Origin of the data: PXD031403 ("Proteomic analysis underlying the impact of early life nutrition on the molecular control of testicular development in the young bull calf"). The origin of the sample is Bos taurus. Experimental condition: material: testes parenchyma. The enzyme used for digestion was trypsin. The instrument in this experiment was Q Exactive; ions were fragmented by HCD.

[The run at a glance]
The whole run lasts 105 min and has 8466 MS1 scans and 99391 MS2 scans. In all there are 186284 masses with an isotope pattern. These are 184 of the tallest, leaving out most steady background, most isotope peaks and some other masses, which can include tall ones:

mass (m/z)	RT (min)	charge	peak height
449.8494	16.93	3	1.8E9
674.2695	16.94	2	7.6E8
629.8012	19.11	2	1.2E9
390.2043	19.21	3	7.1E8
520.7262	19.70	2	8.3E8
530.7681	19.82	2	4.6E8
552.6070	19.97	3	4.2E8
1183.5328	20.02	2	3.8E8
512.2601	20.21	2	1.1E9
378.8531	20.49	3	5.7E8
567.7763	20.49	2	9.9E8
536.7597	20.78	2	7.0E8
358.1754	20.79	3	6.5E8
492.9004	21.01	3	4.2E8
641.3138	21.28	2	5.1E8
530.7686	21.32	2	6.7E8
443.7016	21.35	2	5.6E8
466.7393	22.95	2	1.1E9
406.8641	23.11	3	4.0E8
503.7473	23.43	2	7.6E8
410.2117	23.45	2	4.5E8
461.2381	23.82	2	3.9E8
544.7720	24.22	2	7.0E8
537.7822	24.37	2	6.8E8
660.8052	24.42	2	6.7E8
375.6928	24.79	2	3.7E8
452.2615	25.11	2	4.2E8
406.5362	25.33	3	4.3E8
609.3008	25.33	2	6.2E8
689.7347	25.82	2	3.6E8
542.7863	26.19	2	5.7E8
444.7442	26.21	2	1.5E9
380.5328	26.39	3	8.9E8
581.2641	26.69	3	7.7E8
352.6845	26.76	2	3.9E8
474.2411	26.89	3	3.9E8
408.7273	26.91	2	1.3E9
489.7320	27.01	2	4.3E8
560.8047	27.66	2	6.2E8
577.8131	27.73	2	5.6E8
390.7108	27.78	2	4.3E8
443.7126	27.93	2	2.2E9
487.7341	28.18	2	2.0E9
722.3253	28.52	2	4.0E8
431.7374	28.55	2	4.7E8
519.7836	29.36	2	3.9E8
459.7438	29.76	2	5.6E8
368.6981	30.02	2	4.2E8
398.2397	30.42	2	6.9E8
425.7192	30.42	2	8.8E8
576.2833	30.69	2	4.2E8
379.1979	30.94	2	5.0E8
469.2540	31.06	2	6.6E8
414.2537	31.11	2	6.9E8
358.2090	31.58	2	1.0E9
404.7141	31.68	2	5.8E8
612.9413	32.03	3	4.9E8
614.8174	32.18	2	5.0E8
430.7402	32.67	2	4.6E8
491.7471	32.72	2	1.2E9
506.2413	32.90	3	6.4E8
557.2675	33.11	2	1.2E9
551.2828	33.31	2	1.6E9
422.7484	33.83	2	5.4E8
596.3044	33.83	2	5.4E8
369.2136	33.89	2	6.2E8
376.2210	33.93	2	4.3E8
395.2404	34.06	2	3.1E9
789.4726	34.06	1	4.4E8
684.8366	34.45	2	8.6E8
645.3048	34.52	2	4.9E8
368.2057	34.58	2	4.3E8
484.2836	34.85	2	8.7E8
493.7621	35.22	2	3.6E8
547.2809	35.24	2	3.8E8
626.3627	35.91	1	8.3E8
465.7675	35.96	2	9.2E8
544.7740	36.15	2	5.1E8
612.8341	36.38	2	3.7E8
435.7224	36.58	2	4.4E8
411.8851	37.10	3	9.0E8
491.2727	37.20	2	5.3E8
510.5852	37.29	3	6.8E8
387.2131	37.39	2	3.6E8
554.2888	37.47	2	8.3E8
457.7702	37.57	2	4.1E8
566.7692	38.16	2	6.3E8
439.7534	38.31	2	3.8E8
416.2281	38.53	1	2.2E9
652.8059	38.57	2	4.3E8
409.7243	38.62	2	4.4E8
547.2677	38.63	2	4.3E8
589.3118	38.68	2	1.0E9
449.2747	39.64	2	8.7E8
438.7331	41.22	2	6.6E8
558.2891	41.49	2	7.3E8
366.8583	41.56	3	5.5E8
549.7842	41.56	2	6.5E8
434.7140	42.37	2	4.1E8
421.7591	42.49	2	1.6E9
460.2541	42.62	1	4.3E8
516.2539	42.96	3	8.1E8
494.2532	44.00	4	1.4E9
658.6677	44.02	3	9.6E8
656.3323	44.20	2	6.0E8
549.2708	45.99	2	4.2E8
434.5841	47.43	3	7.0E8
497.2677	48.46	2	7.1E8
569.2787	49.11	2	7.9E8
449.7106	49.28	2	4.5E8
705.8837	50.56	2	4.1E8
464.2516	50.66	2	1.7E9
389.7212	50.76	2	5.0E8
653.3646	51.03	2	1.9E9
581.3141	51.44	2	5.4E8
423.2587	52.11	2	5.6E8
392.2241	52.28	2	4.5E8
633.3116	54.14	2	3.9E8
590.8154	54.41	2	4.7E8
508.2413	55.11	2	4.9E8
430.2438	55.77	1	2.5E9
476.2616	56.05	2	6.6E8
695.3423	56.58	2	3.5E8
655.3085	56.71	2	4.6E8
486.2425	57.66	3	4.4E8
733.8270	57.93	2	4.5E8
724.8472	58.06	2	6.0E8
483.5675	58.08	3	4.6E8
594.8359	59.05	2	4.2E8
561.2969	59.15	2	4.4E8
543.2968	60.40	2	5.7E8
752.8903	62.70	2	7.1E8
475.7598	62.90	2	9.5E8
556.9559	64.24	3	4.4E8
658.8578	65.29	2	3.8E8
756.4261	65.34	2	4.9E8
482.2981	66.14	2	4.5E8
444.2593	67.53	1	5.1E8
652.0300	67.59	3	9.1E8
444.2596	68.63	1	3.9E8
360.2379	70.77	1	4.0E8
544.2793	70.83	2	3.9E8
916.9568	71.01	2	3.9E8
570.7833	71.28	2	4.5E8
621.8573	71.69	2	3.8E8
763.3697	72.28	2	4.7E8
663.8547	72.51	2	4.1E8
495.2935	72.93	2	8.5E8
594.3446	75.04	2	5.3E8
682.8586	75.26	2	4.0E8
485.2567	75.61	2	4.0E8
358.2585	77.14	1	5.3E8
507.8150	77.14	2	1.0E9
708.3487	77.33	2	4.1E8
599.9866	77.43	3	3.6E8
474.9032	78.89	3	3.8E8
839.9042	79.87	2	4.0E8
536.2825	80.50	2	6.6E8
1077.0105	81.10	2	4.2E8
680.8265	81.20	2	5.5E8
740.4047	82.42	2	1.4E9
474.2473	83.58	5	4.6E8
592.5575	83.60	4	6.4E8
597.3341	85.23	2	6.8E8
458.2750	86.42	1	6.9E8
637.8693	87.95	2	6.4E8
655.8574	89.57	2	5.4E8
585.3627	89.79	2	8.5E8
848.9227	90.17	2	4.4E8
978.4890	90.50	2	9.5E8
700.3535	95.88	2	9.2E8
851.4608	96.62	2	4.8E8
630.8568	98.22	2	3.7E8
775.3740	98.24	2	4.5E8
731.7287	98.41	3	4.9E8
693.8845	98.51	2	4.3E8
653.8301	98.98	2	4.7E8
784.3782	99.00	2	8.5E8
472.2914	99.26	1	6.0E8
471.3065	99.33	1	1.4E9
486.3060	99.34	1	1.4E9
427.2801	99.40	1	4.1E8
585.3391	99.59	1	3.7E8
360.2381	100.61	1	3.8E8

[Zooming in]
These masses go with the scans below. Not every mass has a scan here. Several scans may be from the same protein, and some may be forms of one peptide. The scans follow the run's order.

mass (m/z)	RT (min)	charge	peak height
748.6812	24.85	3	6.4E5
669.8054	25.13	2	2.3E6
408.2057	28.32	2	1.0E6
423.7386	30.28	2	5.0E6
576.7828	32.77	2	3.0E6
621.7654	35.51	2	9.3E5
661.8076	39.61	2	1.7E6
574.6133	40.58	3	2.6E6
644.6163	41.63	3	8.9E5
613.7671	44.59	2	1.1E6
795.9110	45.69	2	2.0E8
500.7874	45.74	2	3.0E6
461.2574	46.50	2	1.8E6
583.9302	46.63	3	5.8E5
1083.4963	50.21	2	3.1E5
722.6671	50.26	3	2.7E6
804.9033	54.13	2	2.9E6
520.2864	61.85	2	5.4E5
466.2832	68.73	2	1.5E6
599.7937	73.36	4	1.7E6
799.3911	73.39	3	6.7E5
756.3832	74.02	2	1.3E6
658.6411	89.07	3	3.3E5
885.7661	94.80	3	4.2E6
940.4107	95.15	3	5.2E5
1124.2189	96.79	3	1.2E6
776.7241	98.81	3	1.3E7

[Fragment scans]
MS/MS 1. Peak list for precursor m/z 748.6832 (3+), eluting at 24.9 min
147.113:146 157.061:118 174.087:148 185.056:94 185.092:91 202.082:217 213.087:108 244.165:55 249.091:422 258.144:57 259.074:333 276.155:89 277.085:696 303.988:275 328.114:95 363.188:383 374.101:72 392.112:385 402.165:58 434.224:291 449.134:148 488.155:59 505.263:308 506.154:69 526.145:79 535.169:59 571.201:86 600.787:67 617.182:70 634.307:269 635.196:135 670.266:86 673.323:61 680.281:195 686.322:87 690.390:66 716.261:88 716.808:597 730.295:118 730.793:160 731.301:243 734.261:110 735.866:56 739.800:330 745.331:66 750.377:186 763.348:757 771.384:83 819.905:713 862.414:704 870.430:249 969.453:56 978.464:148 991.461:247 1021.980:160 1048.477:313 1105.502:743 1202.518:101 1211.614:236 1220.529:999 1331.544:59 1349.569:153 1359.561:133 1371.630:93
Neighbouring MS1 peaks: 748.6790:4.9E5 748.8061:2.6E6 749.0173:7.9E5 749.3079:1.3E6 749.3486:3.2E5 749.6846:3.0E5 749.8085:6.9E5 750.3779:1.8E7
Putative IDs:
* NSSSETPAVC(+57.02)PQNTENQRPK	0.99
Protein: WD repeat and HMG-box DNA-binding protein 1 (WDHD1, E1B7F5)
Fragment annotation: y(1) = 147.113, a(2) = 174.087, b(2)-NH3 = 185.056, b(2) = 202.082, y(2) = 244.165, y(11)^2 = 686.322, y(12)^2 = 735.866, y(13)^2 = 771.384, y(14)^2 = 819.905, y(15)^2 = 870.430, y(17)-H2O^2 = 969.453, y(17)^2 = 978.464, y(18)^2 = 1021.980, y(10) = 1211.614, y(11) = 1371.630

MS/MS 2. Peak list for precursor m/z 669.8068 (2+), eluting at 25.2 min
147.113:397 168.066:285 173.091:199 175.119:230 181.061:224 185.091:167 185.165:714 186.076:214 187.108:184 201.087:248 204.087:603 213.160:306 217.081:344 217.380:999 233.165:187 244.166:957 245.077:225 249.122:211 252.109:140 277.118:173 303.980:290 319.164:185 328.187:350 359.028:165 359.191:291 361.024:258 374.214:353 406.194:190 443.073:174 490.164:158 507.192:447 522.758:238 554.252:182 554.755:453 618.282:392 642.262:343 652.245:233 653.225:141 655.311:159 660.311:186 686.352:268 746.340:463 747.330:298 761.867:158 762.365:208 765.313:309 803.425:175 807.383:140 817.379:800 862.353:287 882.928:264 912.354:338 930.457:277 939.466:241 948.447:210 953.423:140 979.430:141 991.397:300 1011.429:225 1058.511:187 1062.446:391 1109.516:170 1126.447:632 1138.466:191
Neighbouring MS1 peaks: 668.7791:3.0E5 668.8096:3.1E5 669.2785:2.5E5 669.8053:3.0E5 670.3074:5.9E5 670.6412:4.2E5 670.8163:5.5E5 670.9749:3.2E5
Putative IDs:
* IVDVM(+15.99)DC(+57.02)SQQK	0.98
Protein: WD repeat and HMG-box DNA-binding protein 1 (WDHD1, E1B7F5)
Fragment annotation: y(1) = 147.113, a(2) = 185.165, b(2) = 213.160, b(3) = 328.187, y(6) = 765.313, y(7) = 912.354, y(8) = 1011.429, y(9)-CH4SO = 1062.446, y(9) = 1126.447

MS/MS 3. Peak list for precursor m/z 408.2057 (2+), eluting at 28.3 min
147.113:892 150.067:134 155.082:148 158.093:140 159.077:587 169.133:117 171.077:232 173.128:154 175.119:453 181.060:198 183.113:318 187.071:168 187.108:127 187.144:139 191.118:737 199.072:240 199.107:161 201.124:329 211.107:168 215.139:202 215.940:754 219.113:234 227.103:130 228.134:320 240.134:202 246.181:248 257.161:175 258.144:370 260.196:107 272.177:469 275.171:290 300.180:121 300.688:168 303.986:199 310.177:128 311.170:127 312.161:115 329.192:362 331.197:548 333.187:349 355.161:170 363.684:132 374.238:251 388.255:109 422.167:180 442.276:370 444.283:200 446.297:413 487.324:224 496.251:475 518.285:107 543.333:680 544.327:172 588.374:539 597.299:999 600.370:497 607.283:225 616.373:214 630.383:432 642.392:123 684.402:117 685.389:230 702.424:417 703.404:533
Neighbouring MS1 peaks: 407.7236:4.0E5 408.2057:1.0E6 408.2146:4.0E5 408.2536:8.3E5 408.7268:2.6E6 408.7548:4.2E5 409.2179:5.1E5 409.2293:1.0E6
Putative IDs:
* AFTYGTR	0.95
Protein: Anoctamin (ANO10, F1MX70)
Fragment annotation: y(1)-NH3 = 158.093, y(1) = 175.119, a(2) = 191.118, b(2) = 219.113, y(3) = 333.187, y(6)-H2O^2 = 363.684, y(4) = 496.251, y(5) = 597.299

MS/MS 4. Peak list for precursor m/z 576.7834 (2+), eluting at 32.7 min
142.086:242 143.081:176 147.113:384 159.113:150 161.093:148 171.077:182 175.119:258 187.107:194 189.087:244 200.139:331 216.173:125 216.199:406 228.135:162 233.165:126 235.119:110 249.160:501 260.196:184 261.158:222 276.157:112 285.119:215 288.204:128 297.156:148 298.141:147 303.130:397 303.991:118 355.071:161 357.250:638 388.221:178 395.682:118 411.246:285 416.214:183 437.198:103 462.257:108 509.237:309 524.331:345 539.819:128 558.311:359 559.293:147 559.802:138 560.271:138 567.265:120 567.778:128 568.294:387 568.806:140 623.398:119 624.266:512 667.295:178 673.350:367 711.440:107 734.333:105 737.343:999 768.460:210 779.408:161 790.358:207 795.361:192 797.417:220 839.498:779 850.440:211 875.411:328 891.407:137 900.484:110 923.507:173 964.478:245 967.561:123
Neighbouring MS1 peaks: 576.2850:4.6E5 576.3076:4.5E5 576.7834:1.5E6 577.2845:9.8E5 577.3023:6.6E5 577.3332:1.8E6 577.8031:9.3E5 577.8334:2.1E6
Putative IDs:
* STNILDTM(+15.99)NK	0.99
Protein: WD repeat and HMG-box DNA-binding protein 1 (WDHD1, E1B7F5)
Fragment annotation: y(1) = 147.113, a(2) = 161.093, b(2)-H2O = 171.077, b(2) = 189.087, y(2) = 261.158, b(3)-H2O = 285.119, b(3) = 303.130, a(4) = 388.221, b(4) = 416.214, y(4) = 509.237, y(5)-CH4SO = 560.271, parent-H2O^2 = 567.778, y(5) = 624.266, y(6)-CH4SO = 673.350, y(7) = 850.440, y(8)-CH4SO = 900.484, y(8) = 964.478

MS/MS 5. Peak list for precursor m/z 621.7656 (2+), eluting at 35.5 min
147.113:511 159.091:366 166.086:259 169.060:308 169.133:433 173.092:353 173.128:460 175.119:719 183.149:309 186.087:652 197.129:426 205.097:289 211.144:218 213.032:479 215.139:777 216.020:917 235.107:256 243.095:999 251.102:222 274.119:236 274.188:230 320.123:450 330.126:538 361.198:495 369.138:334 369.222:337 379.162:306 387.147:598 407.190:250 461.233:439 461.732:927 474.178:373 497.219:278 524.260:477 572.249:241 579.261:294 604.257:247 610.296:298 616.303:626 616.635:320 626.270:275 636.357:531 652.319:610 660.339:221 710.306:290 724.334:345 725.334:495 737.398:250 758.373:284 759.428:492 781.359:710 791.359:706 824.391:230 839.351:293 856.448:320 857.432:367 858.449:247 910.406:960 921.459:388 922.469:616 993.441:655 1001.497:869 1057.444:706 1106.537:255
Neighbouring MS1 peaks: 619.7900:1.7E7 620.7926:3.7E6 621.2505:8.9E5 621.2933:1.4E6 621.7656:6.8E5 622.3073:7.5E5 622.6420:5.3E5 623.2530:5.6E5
Putative IDs:
* GQM(+15.99)EEQYWR	0.99
Protein: WD repeat and HMG-box DNA-binding protein 1 (WDHD1, E1B7F5)
Fragment annotation: immonium W = 159.091, b(2)-NH3 = 169.060, y(1) = 175.119, b(2) = 186.087, y(2) = 361.198, EEQ-H2O internal = 369.138, EEQ internal = 387.147, y(3) = 524.260, y(4) = 652.319, y(5) = 781.359, y(6) = 910.406, y(7)-CH4SO = 993.441, y(7) = 1057.444

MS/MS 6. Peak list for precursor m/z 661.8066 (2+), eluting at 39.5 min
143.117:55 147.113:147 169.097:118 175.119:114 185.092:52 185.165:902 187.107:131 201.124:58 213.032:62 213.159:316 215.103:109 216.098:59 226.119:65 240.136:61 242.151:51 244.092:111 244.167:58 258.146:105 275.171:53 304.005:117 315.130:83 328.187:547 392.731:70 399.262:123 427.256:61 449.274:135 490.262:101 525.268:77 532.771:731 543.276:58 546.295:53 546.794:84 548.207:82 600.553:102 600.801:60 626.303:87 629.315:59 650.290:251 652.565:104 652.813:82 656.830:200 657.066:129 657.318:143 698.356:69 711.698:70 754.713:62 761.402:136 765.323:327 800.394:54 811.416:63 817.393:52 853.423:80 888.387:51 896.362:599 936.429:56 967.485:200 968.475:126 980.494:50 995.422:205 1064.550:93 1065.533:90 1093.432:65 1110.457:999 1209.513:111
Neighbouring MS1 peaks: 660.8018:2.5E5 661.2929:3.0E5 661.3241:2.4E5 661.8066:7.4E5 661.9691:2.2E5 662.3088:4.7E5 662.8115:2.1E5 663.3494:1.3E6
Compared with scan 2, the neutral mass is about 16.00 Da lighter. The peaks in common include scan 2's b(2), b(3), y(1) and y(6). Moved by the same mass: that scan's y(7) to 896.362, y(8) to 995.422, y(9) to 1110.457.
Putative IDs:
* IVDVMDC(+57.02)SQQK	0.99
Protein: WD repeat and HMG-box DNA-binding protein 1 (WDHD1, E1B7F5)
Fragment annotation: y(1) = 147.113, a(2) = 185.165, VD-CO internal = 187.107, b(2) = 213.159, VD internal = 215.103, SQ internal = 216.098, y(2)-NH3 = 258.146, y(2) = 275.171, b(3) = 328.187, a(4) = 399.262, b(4) = 427.256, y(4) = 490.262, y(5) = 650.290, parent-H2O^2 = 652.813, y(6) = 765.323, y(7) = 896.362, y(8) = 995.422, y(9)-NH3 = 1093.432, y(9) = 1110.457, y(10) = 1209.513

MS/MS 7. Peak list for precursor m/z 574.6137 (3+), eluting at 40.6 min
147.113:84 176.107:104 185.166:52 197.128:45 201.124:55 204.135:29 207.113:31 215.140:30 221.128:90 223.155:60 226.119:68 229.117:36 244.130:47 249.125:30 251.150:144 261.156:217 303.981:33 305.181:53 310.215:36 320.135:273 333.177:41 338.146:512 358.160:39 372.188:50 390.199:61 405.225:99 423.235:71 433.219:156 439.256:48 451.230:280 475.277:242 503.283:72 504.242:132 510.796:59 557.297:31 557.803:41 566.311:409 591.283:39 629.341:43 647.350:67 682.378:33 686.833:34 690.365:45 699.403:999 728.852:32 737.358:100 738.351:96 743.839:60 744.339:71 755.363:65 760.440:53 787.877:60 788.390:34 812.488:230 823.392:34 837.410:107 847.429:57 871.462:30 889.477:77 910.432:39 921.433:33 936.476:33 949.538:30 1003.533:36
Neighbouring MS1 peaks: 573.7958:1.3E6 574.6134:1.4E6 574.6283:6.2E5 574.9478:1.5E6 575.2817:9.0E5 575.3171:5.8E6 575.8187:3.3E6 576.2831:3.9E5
Putative IDs:
* FTTNANHVVFNGDGTK	0.90
Protein: WD repeat and HMG-box DNA-binding protein 1 (WDHD1, E1B7F5)
Fragment annotation: y(1) = 147.113, a(2) = 221.128, b(2) = 249.125, y(3) = 305.181, y(13)^2 = 686.833, y(14)-NH3^2 = 728.852, y(14)^2 = 737.358, y(7) = 738.351, y(15)^2 = 787.877, y(8) = 837.410, y(9) = 936.476

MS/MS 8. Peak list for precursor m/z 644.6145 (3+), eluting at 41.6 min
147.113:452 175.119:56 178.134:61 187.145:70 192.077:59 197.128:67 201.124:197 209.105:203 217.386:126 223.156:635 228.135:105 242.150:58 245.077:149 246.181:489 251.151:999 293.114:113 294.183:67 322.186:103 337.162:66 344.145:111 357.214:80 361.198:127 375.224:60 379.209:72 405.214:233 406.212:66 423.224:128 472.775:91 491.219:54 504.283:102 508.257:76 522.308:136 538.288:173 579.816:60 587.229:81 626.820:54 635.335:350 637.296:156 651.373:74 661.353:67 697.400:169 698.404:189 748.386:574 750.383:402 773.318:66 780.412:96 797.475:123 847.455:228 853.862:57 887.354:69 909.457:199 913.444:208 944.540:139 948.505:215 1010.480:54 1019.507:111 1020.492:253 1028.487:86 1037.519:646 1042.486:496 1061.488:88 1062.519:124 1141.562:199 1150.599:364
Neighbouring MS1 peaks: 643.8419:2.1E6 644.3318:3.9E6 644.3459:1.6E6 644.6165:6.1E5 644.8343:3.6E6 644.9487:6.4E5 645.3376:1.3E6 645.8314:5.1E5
Putative IDs:
* AHQLVM(+15.99)EGYNWC(+57.02)HDR	0.90
Protein: Serine/threonine-protein phosphatase 2A catalytic subunit beta isoform (PPP2CB, Q0P594) (or a close relative)
Fragment annotation: y(1) = 175.119, b(2) = 209.105, b(3) = 337.162, y(4) = 587.229, y(5) = 773.318, y(13)-NH3^2 = 853.862, y(6) = 887.354
Probable co-eluting peptide: HLQEEIYEVK [z=2] - y(1) = 147.113, y(2) = 246.181, b(2) = 251.151, y(3) = 375.224, b(3) = 379.209, y(4) = 538.288, b(5) = 637.296, y(5) = 651.373, b(6) = 750.383, y(6) = 780.412, y(7) = 909.457, b(7) = 913.444, y(8) = 1037.519, b(8) = 1042.486, y(9) = 1150.599

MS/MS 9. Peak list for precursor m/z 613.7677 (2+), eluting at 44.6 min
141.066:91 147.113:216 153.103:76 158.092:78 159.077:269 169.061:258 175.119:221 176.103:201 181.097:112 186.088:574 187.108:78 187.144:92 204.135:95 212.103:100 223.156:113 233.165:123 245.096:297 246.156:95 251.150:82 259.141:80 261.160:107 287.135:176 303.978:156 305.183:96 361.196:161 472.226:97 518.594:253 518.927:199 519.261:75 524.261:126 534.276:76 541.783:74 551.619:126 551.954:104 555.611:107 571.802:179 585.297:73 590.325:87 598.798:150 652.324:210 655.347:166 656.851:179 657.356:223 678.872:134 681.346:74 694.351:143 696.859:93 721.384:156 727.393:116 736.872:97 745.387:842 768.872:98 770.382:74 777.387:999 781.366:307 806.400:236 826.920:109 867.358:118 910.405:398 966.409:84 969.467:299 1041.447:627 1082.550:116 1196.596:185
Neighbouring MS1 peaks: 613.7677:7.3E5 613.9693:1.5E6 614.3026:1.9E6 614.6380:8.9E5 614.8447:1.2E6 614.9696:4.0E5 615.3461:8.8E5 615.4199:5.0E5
Against scan 5, this peptide measures about 16.00 Da lighter. Shared peaks include scan 5's b(2), y(1), y(2), y(3), y(4), y(5) and y(6). Shifted by that mass: that scan's y(7) to 1041.447.
Putative IDs:
* GQMEEQYWR	0.99
Protein: WD repeat and HMG-box DNA-binding protein 1 (WDHD1, E1B7F5)
Fragment annotation: a(2) = 158.092, b(2)-NH3 = 169.061, y(1) = 175.119, b(2) = 186.088, y(2) = 361.196, y(3) = 524.261, y(4) = 652.324, y(5) = 781.366, y(6) = 910.405, y(7) = 1041.447
Probable co-eluting peptide: TGQPM(+15.99)INLYTDRETGK [z=3] - y(1) = 147.113, b(2) = 159.077, y(2) = 204.135, b(3) = 287.135, y(3) = 305.183, y(5) = 590.325, y(7) = 806.400, y(8) = 969.467, y(9) = 1082.550, y(10) = 1196.596

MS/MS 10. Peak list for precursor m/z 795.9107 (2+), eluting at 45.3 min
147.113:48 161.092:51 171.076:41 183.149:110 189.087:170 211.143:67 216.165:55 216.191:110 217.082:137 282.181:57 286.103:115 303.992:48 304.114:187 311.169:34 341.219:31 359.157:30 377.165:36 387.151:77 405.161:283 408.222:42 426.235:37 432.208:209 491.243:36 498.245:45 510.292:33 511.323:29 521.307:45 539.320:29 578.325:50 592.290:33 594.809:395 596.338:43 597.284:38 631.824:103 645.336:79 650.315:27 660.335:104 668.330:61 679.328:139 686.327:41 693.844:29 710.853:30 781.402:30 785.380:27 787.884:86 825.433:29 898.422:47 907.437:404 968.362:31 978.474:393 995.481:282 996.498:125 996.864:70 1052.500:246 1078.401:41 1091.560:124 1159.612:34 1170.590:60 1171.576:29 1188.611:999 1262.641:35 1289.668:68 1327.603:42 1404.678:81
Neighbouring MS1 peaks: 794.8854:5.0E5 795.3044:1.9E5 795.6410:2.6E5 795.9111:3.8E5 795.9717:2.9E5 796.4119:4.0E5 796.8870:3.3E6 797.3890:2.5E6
Putative IDs: unassigned

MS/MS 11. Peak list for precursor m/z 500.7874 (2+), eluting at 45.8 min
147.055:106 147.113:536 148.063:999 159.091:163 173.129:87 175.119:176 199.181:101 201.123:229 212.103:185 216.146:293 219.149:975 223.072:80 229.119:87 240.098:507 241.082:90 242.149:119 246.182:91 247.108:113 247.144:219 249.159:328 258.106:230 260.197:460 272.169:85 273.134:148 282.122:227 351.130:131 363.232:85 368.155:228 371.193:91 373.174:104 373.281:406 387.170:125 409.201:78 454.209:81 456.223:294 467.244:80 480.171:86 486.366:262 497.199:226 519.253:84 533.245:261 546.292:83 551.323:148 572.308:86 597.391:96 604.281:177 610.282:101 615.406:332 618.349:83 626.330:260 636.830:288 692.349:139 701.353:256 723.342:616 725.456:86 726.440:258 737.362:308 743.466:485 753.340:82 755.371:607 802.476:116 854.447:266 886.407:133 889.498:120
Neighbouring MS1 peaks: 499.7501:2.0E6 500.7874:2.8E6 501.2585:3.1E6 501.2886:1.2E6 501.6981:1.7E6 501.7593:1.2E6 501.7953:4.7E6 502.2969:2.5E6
Putative IDs:
* EQQELLLK	0.99
Protein: WD repeat and HMG-box DNA-binding protein 1 (WDHD1, E1B7F5)
Fragment annotation: y(1) = 147.113, b(2)-H2O = 240.098, b(2)-NH3 = 241.082, b(2) = 258.106, y(2) = 260.197, y(6)-H2O^2 = 363.232, b(3)-H2O = 368.155, QEL internal = 371.193, y(3) = 373.281, y(4) = 486.366, b(4)-H2O = 497.199, y(5)-H2O = 597.391, b(5)-H2O = 610.282, y(5) = 615.406, y(6)-H2O = 725.456, y(6)-NH3 = 726.440, y(6) = 743.466

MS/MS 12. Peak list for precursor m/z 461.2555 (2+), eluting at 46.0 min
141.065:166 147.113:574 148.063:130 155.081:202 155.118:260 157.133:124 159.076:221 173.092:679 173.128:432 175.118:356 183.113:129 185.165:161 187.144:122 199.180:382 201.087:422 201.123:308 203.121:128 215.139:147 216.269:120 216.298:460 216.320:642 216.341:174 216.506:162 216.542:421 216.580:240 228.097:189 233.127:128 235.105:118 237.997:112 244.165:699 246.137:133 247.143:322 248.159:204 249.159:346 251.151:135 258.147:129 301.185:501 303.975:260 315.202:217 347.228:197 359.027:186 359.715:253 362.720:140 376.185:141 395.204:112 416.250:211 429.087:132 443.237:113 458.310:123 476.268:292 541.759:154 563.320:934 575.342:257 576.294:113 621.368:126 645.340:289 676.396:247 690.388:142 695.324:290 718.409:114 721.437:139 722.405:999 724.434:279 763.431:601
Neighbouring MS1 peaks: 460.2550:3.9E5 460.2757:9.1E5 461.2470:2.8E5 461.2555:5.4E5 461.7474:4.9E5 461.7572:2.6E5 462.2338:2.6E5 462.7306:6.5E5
Putative IDs:
* GTSIFTAPK	0.99
Protein: Putative helicase MOV-10 (MOV10, Q0V8H6)
Fragment annotation: b(2)-H2O = 141.065, y(1) = 147.113, b(2) = 159.076, b(3)-H2O = 228.097, y(2) = 244.165, y(3) = 315.202, y(4) = 416.250, y(5) = 563.320, y(6) = 676.396, y(7) = 763.431

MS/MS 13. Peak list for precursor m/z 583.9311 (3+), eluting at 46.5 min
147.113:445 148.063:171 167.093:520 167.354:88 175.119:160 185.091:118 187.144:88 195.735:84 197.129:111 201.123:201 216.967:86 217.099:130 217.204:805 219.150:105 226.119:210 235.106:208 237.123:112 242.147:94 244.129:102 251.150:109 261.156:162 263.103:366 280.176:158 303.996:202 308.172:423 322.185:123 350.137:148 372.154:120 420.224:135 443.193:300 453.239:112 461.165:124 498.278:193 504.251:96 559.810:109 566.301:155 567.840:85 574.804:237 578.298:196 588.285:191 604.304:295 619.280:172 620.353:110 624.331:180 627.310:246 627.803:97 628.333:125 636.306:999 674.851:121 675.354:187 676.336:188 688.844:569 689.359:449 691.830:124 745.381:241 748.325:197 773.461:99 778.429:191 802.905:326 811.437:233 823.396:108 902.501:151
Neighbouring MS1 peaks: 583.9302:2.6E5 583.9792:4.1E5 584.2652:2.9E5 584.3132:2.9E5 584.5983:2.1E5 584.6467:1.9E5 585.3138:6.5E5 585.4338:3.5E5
Putative IDs:
* FDSEPSEM(+15.99)ALEHSVR	0.99
Protein: Protein SON (SON, F1MYN8)
Fragment annotation: y(1) = 175.119, a(2) = 235.106, b(2) = 263.103, b(3) = 350.137, b(4)-H2O = 461.165, y(4) = 498.278, y(11)-CH4SO^2 = 604.304, y(11)^2 = 636.306, y(12)-H2O^2 = 691.830, y(7) = 811.437

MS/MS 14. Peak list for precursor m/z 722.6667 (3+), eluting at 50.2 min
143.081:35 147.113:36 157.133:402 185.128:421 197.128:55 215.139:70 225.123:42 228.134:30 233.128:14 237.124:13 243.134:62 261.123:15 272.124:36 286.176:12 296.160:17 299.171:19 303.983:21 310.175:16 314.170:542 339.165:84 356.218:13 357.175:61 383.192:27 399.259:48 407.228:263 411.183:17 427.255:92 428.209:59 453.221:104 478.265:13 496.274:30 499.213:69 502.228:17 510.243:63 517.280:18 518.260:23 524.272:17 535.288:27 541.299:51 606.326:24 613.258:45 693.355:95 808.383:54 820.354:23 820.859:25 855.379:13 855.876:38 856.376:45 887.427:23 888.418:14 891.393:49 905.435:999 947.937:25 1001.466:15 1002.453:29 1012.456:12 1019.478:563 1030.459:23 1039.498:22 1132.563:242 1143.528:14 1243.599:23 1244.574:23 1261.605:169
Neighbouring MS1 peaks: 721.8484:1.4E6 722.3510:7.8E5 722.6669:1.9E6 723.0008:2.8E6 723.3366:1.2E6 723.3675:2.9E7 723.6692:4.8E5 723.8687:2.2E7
Putative IDs:
* AAELAATQAEEEEEEDFRK	0.90
Protein: WD repeat and HMG-box DNA-binding protein 1 (WDHD1, E1B7F5)
Fragment annotation: b(2) = 143.081, y(1) = 147.113, b(3) = 272.124, y(5)-NH3^2 = 339.165, y(13)^2 = 820.354, y(13)^2+i = 820.859, y(14)^2 = 855.876, y(14)^2+i = 856.376, y(15)^2 = 891.393, y(16)^2 = 947.937, y(17)^2 = 1012.456
Probable co-eluting peptide: AIEINPDSAQPYK [z=2] - b(2) = 185.128, y(2) = 310.175, b(3) = 314.170, y(3) = 407.228, b(4) = 427.255, y(4) = 535.288, b(5) = 541.299, y(5) = 606.326, y(6) = 693.355, y(7) = 808.383, y(8) = 905.435, y(9) = 1019.478, b(10) = 1039.498, y(10) = 1132.563, y(11) = 1261.605

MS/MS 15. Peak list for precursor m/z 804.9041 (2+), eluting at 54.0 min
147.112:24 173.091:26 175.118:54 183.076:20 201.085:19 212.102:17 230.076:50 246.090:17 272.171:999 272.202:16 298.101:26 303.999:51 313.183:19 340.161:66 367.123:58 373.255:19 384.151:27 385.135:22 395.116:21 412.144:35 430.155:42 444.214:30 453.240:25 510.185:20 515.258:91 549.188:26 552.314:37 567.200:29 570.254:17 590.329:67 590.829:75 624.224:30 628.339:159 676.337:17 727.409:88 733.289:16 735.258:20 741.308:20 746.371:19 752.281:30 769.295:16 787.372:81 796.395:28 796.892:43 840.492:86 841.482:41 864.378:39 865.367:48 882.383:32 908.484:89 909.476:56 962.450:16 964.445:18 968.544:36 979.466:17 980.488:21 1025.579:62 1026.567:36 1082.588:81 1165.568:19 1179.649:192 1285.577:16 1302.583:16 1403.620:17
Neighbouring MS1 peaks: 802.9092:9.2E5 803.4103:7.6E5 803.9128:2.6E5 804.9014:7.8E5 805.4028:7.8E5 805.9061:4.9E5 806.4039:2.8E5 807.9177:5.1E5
Putative IDs:
* EADNPGGQLVLAGDPR	0.99
Protein: Putative helicase MOV-10 (MOV10, Q0V8H6)
Fragment annotation: a(2) = 173.091, y(1) = 175.118, b(2)-H2O = 183.076, b(2) = 201.085, NP internal = 212.102, DN internal = 230.076, y(2) = 272.171, b(3)-H2O = 298.101, PGGQ internal = 340.161, DNPG internal = 384.151, b(4)-H2O = 412.144, b(4) = 430.155, y(4) = 444.214, b(5)-NH3 = 510.185, y(5) = 515.258, PGGQLV internal = 552.314, b(6)-NH3 = 567.200, y(12)^2 = 590.329, y(12)^2+i = 590.829, b(7)-NH3 = 624.224, y(6) = 628.339, y(7) = 727.409, b(8)-NH3 = 752.281, parent-NH3^2 = 796.395, parent-NH3^2+i = 796.892, y(8) = 840.492, b(9)-H2O = 864.378, b(9)-NH3 = 865.367, b(9) = 882.383, b(10)-NH3 = 964.445, y(9) = 968.544, y(10) = 1025.579, y(11) = 1082.588, b(12) = 1165.568, y(12) = 1179.649

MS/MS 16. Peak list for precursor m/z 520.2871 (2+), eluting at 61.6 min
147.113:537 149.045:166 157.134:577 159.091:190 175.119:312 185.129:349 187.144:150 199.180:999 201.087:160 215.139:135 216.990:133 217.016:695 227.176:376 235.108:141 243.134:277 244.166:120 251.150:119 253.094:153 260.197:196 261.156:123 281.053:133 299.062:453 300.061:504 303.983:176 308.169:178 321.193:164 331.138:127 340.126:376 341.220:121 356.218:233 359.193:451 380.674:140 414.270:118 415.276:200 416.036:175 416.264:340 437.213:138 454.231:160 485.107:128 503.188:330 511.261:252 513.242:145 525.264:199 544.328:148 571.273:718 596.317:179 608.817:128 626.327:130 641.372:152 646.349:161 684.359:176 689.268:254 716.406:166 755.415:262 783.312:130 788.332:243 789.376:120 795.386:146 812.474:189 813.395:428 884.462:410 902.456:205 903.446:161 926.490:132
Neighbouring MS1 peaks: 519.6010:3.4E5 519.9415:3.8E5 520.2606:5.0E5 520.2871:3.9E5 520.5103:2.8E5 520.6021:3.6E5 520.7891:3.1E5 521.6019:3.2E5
Putative IDs:
* LLEIPDPDK	0.99
Protein: Nuclear factor NF-kappa-B p105 subunit (NFKB1, A0AAA9T8S7)
Fragment annotation: y(1) = 147.113, a(2) = 199.180, b(2) = 227.176, b(3) = 356.218, y(3) = 359.193, y(5) = 571.273, y(6) = 684.359, y(7)-H2O = 795.386, y(7) = 813.395, y(8) = 926.490

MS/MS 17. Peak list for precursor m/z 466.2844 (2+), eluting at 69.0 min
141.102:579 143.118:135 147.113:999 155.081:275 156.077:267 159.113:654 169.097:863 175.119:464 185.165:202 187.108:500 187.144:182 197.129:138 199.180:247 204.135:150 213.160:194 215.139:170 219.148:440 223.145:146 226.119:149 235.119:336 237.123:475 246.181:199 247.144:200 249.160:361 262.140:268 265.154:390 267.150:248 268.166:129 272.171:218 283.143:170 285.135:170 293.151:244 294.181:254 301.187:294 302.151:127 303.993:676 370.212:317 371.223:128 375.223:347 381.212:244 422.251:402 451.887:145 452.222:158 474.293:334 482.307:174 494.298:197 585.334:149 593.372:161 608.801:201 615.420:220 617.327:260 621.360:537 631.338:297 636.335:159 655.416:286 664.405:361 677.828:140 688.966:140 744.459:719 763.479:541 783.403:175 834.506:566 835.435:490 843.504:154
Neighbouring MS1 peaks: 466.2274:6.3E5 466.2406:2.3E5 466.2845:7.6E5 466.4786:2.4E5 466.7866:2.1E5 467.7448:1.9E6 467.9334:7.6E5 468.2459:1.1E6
Putative IDs:
* PAVAVLSFK	0.99
Protein: WD repeat and HMG-box DNA-binding protein 1 (WDHD1, E1B7F5)
Fragment annotation: a(2) = 141.102, y(1) = 147.113, b(2) = 169.097, b(3) = 268.166, y(2) = 294.181, y(3) = 381.212, y(4) = 494.298, y(5) = 593.372, y(6) = 664.405, y(7) = 763.479, y(8) = 834.506

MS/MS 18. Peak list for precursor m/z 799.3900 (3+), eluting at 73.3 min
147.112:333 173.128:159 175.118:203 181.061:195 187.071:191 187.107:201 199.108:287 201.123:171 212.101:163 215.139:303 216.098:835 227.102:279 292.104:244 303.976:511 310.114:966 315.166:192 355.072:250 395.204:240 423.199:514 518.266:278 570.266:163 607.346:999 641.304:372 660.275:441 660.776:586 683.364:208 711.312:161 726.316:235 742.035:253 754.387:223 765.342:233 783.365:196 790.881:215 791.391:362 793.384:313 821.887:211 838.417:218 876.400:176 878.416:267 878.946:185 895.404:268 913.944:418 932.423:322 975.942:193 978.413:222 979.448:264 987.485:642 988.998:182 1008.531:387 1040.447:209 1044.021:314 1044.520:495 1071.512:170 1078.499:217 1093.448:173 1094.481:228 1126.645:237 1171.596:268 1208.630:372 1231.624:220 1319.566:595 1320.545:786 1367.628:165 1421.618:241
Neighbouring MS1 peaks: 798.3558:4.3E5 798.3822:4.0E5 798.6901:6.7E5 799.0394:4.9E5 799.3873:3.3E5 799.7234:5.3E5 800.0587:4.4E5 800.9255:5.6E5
Putative IDs:
* GDHLFALLSSETHHEDPVTYK	0.90
Protein: Putative helicase MOV-10 (MOV10, Q0V8H6)
Fragment annotation: y(1) = 147.112, b(4)^2 = 212.101, b(3)-H2O = 292.104, b(3) = 310.114, a(4) = 395.204, b(4) = 423.199, b(5) = 570.266, y(5) = 607.346, b(6) = 641.304, y(19)^3 = 742.035, b(7) = 754.387, y(13)^2 = 765.342, parent-H2O^3 = 793.384, y(14)^2 = 821.887, y(15)^2 = 878.416, b(16)^2 = 895.404, y(16)^2 = 913.944, y(17)^2 = 987.485, y(18)^2 = 1044.021, y(18)^2+i = 1044.520

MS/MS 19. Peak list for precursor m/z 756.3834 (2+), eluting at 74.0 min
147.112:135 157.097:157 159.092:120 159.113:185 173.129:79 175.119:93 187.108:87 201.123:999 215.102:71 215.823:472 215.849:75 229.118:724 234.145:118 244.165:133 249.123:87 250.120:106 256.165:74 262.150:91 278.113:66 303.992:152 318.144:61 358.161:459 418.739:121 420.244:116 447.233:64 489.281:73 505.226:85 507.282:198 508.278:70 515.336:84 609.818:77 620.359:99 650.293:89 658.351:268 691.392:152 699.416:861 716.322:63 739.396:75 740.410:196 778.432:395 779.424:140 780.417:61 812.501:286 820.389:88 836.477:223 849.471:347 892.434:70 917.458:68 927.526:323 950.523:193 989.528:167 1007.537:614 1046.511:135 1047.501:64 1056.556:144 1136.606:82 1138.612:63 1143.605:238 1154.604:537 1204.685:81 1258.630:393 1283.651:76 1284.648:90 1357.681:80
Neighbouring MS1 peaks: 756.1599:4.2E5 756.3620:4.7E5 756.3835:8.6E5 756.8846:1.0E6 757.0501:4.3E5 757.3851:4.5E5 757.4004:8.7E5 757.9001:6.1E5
Putative IDs:
* DLEFGTASALSSVSK	0.99
Protein: Protein SON (SON, F1MYN8)
Fragment annotation: y(1) = 147.112, SV-CO internal = 159.113, SV internal = 187.108, a(2) = 201.123, b(2) = 229.118, y(2) = 234.145, b(3) = 358.161, y(4) = 420.244, b(4) = 505.226, y(5) = 507.282, y(6) = 620.359, y(7) = 691.392, b(7)-H2O = 716.322, y(8) = 778.432, y(9) = 849.471, y(10) = 950.523, y(11)-H2O = 989.528, y(11) = 1007.537, y(12)-H2O = 1136.606, y(12) = 1154.604, y(13) = 1283.651, y(13)+i = 1284.648

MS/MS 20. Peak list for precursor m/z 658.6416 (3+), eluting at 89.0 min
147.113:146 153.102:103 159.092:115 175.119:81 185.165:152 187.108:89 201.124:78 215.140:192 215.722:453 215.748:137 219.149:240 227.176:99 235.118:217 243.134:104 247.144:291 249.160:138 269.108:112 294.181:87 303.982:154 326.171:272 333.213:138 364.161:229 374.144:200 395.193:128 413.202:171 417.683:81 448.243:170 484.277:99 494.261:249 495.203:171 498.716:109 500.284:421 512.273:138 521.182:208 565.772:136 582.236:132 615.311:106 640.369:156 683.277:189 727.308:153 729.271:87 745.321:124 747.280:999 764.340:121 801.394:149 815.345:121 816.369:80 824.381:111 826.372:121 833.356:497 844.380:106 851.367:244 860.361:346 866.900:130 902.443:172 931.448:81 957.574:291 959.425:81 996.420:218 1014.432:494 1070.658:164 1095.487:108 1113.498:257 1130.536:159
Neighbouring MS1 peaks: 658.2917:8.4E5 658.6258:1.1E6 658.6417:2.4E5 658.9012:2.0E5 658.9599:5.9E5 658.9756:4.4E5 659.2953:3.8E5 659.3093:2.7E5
Putative IDs:
* HYDLESVPMTWDPIDR	0.90
Protein: Putative helicase MOV-10 (MOV10, Q0V8H6)
Fragment annotation: immonium W = 159.092, y(1) = 175.119, b(6)-H2O^2 = 364.161, y(4) = 500.284, y(9)^2 = 565.772, y(5) = 615.311, b(6)-H2O = 727.308, b(6) = 745.321, y(6) = 801.394, b(7)-H2O = 826.372, b(7) = 844.380, y(7) = 902.443, y(9)-NH3 = 1113.498, y(9) = 1130.536
Probable co-eluting peptide: HPWDDISYVLPEHMSM(+15.99) [z=3] - b(2) = 235.118, y(6) = 747.280, b(6) = 764.340, b(7) = 851.367, b(8) = 1014.432

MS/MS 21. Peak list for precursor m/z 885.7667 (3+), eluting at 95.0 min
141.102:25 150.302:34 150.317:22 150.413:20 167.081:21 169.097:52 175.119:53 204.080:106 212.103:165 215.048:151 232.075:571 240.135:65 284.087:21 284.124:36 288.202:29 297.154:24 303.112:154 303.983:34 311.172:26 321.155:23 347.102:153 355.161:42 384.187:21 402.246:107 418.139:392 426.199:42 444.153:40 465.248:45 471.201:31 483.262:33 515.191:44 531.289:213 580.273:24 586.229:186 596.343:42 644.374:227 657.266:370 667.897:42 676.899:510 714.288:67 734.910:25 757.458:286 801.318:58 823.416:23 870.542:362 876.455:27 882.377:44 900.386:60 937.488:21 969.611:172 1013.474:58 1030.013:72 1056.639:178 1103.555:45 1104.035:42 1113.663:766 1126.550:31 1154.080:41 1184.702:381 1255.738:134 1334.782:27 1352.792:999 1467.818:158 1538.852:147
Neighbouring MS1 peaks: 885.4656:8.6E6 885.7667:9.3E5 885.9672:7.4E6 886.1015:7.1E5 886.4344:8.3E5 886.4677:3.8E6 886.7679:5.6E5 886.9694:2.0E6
Putative IDs:
* GAGYTFGQDISETFNHANGLTLVSR	0.90
Protein: Serine/threonine-protein phosphatase 2A catalytic subunit beta isoform (PPP2CB, Q0P594) (or a close relative)
Fragment annotation: y(1) = 175.119, y(15)^2 = 823.416, y(17)^2 = 937.488, y(19)^2 = 1030.013, y(20)^2 = 1103.555, y(21)^2 = 1154.080
Probable co-eluting peptide: AC(+57.02)ADPAAGSVILLENLR [z=2] - b(2) = 232.075, y(2) = 288.202, b(3) = 303.112, y(3) = 402.246, b(4) = 418.139, b(5) = 515.191, y(4) = 531.289, b(6) = 586.229, y(5) = 644.374, b(7) = 657.266, b(8) = 714.288, y(6) = 757.458, b(9) = 801.318, y(7) = 870.542, b(10) = 900.386, y(8) = 969.611, b(11) = 1013.474, y(9) = 1056.639, y(10) = 1113.663, y(11) = 1184.702, y(12) = 1255.738, y(13) = 1352.792, y(14) = 1467.818, y(15) = 1538.852

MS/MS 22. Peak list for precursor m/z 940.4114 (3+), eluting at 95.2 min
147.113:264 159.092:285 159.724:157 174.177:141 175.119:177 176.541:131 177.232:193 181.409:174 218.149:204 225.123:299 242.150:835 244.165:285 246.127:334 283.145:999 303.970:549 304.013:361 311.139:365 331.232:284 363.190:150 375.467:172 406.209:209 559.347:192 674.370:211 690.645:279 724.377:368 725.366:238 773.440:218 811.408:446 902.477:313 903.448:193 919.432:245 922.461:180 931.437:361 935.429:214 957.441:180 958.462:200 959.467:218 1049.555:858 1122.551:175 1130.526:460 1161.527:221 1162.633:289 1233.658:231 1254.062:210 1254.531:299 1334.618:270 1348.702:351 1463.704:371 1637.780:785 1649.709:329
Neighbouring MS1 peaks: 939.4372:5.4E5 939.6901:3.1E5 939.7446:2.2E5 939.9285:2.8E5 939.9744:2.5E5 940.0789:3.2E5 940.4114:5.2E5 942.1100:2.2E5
Putative IDs:
* FYEEEENGGIWEGFGDFSPTDVHR picked at isotope +2	0.85
* something unlisted	0.15
Protein: Nuclear factor NF-kappa-B p105 subunit (NFKB1, A0AAA9T8S7)
Fragment annotation: immonium W = 159.092, y(1) = 175.119, a(2) = 283.145, b(2) = 311.139, y(7)^2 = 406.209, y(6) = 724.377, y(7) = 811.408, y(8) = 958.462, y(8)+i = 959.467, y(10) = 1130.526, y(22)^2 = 1254.062, y(12) = 1334.618, y(14) = 1649.709

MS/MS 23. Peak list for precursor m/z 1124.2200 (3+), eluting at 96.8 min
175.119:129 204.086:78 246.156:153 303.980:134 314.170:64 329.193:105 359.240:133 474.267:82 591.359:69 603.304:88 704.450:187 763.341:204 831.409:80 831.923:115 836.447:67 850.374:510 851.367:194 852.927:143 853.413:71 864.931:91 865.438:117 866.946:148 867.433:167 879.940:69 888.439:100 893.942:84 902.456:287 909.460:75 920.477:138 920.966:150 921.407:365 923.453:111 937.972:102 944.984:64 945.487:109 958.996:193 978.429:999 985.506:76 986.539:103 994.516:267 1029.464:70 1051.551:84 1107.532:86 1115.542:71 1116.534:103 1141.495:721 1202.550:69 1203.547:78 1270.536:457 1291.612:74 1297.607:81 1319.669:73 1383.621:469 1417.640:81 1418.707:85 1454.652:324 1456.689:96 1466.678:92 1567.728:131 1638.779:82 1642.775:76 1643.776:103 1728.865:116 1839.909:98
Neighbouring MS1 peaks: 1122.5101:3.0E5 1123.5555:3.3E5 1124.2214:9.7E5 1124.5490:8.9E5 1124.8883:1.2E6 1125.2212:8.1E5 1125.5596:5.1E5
Putative IDs:
* VLGAHILGPGAGEM(+15.99)VNEAALALEYGASC(+57.02)EDIAR	0.99
Protein: Dihydrolipoyl dehydrogenase, mitochondrial (DLD, F1N206)
Fragment annotation: y(1) = 175.119, y(2) = 246.156, ALE internal = 314.170, y(3) = 359.240, y(4) = 474.267, b(6) = 591.359, y(5) = 603.304, b(7) = 704.450, y(6) = 763.341, y(7) = 850.374, b(18)^2 = 866.946, b(19)-NH3^2 = 893.942, b(19)^2 = 902.456, y(8) = 921.407, b(20)^2 = 958.996, y(9) = 978.429, b(21)-H2O^2 = 985.506, b(21)^2 = 994.516, y(10) = 1141.495, y(11) = 1270.536, b(14) = 1319.669, y(12) = 1383.621, y(13) = 1454.652, y(14) = 1567.728, y(15) = 1638.779

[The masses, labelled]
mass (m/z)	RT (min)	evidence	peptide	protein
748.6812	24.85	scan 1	NSSSETPAVC(+57.02)PQNTENQRPK	WDHD1
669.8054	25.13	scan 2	IVDVM(+15.99)DC(+57.02)SQQK	WDHD1
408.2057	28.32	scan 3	AFTYGTR	ANO10
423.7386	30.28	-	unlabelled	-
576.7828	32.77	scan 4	STNILDTM(+15.99)NK	WDHD1
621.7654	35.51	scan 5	GQM(+15.99)EEQYWR	WDHD1
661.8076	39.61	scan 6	IVDVMDC(+57.02)SQQK	WDHD1
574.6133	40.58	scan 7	FTTNANHVVFNGDGTK	WDHD1
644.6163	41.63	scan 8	AHQLVM(+15.99)EGYNWC(+57.02)HDR	PPP2CB (or a close relative)
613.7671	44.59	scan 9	GQMEEQYWR	WDHD1
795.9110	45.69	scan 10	unlabelled	-
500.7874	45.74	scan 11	EQQELLLK	WDHD1
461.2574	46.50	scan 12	GTSIFTAPK	MOV10
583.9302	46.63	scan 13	FDSEPSEM(+15.99)ALEHSVR	SON
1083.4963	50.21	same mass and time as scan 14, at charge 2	AAELAATQAEEEEEEDFRK	WDHD1
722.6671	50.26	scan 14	AAELAATQAEEEEEEDFRK	WDHD1
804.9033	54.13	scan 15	EADNPGGQLVLAGDPR	MOV10
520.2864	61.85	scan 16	LLEIPDPDK	NFKB1
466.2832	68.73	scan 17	PAVAVLSFK	WDHD1
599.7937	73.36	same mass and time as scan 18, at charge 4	GDHLFALLSSETHHEDPVTYK	MOV10
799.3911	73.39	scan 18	GDHLFALLSSETHHEDPVTYK	MOV10
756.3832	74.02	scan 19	DLEFGTASALSSVSK	SON
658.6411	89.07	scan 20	HYDLESVPMTWDPIDR	MOV10
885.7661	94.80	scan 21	GAGYTFGQDISETFNHANGLTLVSR	PPP2CB (or a close relative)
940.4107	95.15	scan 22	FYEEEENGGIWEGFGDFSPTDVHR picked at isotope +2	NFKB1
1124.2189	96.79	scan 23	VLGAHILGPGAGEM(+15.99)VNEAALALEYGASC(+57.02)EDIAR	DLD
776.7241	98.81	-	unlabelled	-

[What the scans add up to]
- Scans 1, 2, 4, 5, 6, 7, 9, 11, 14 and 17: 8 peptides of WD repeat and HMG-box DNA-binding protein 1 (WDHD1, E1B7F5). These scans cover residues 93-108, 120-130, 703-711, 722-730, 759-766, 819-837, 932-941 and 999-1018 of its 1127 residues.
- Scans 8 and 21: 2 peptides of Serine/threonine-protein phosphatase 2A catalytic subunit beta isoform (PPP2CB, Q0P594). These scans cover residues 215-254 of its 309 residues. Each could also come from a close relative.
- Scans 12, 15, 18 and 20: 4 peptides of Putative helicase MOV-10 (MOV10, Q0V8H6). These scans cover residues 310-318, 357-372, 394-414 and 667-682 of its 1003 residues.
- Scans 13 and 19: 2 peptides of Protein SON (SON, F1MYN8). These scans cover residues 156-170 and 1610-1624 of its 2422 residues.
- Scans 16 and 22: 2 peptides of Nuclear factor NF-kappa-B p105 subunit (NFKB1, A0AAA9T8S7). These scans cover residues 347-370 and 882-890 of its 1032 residues.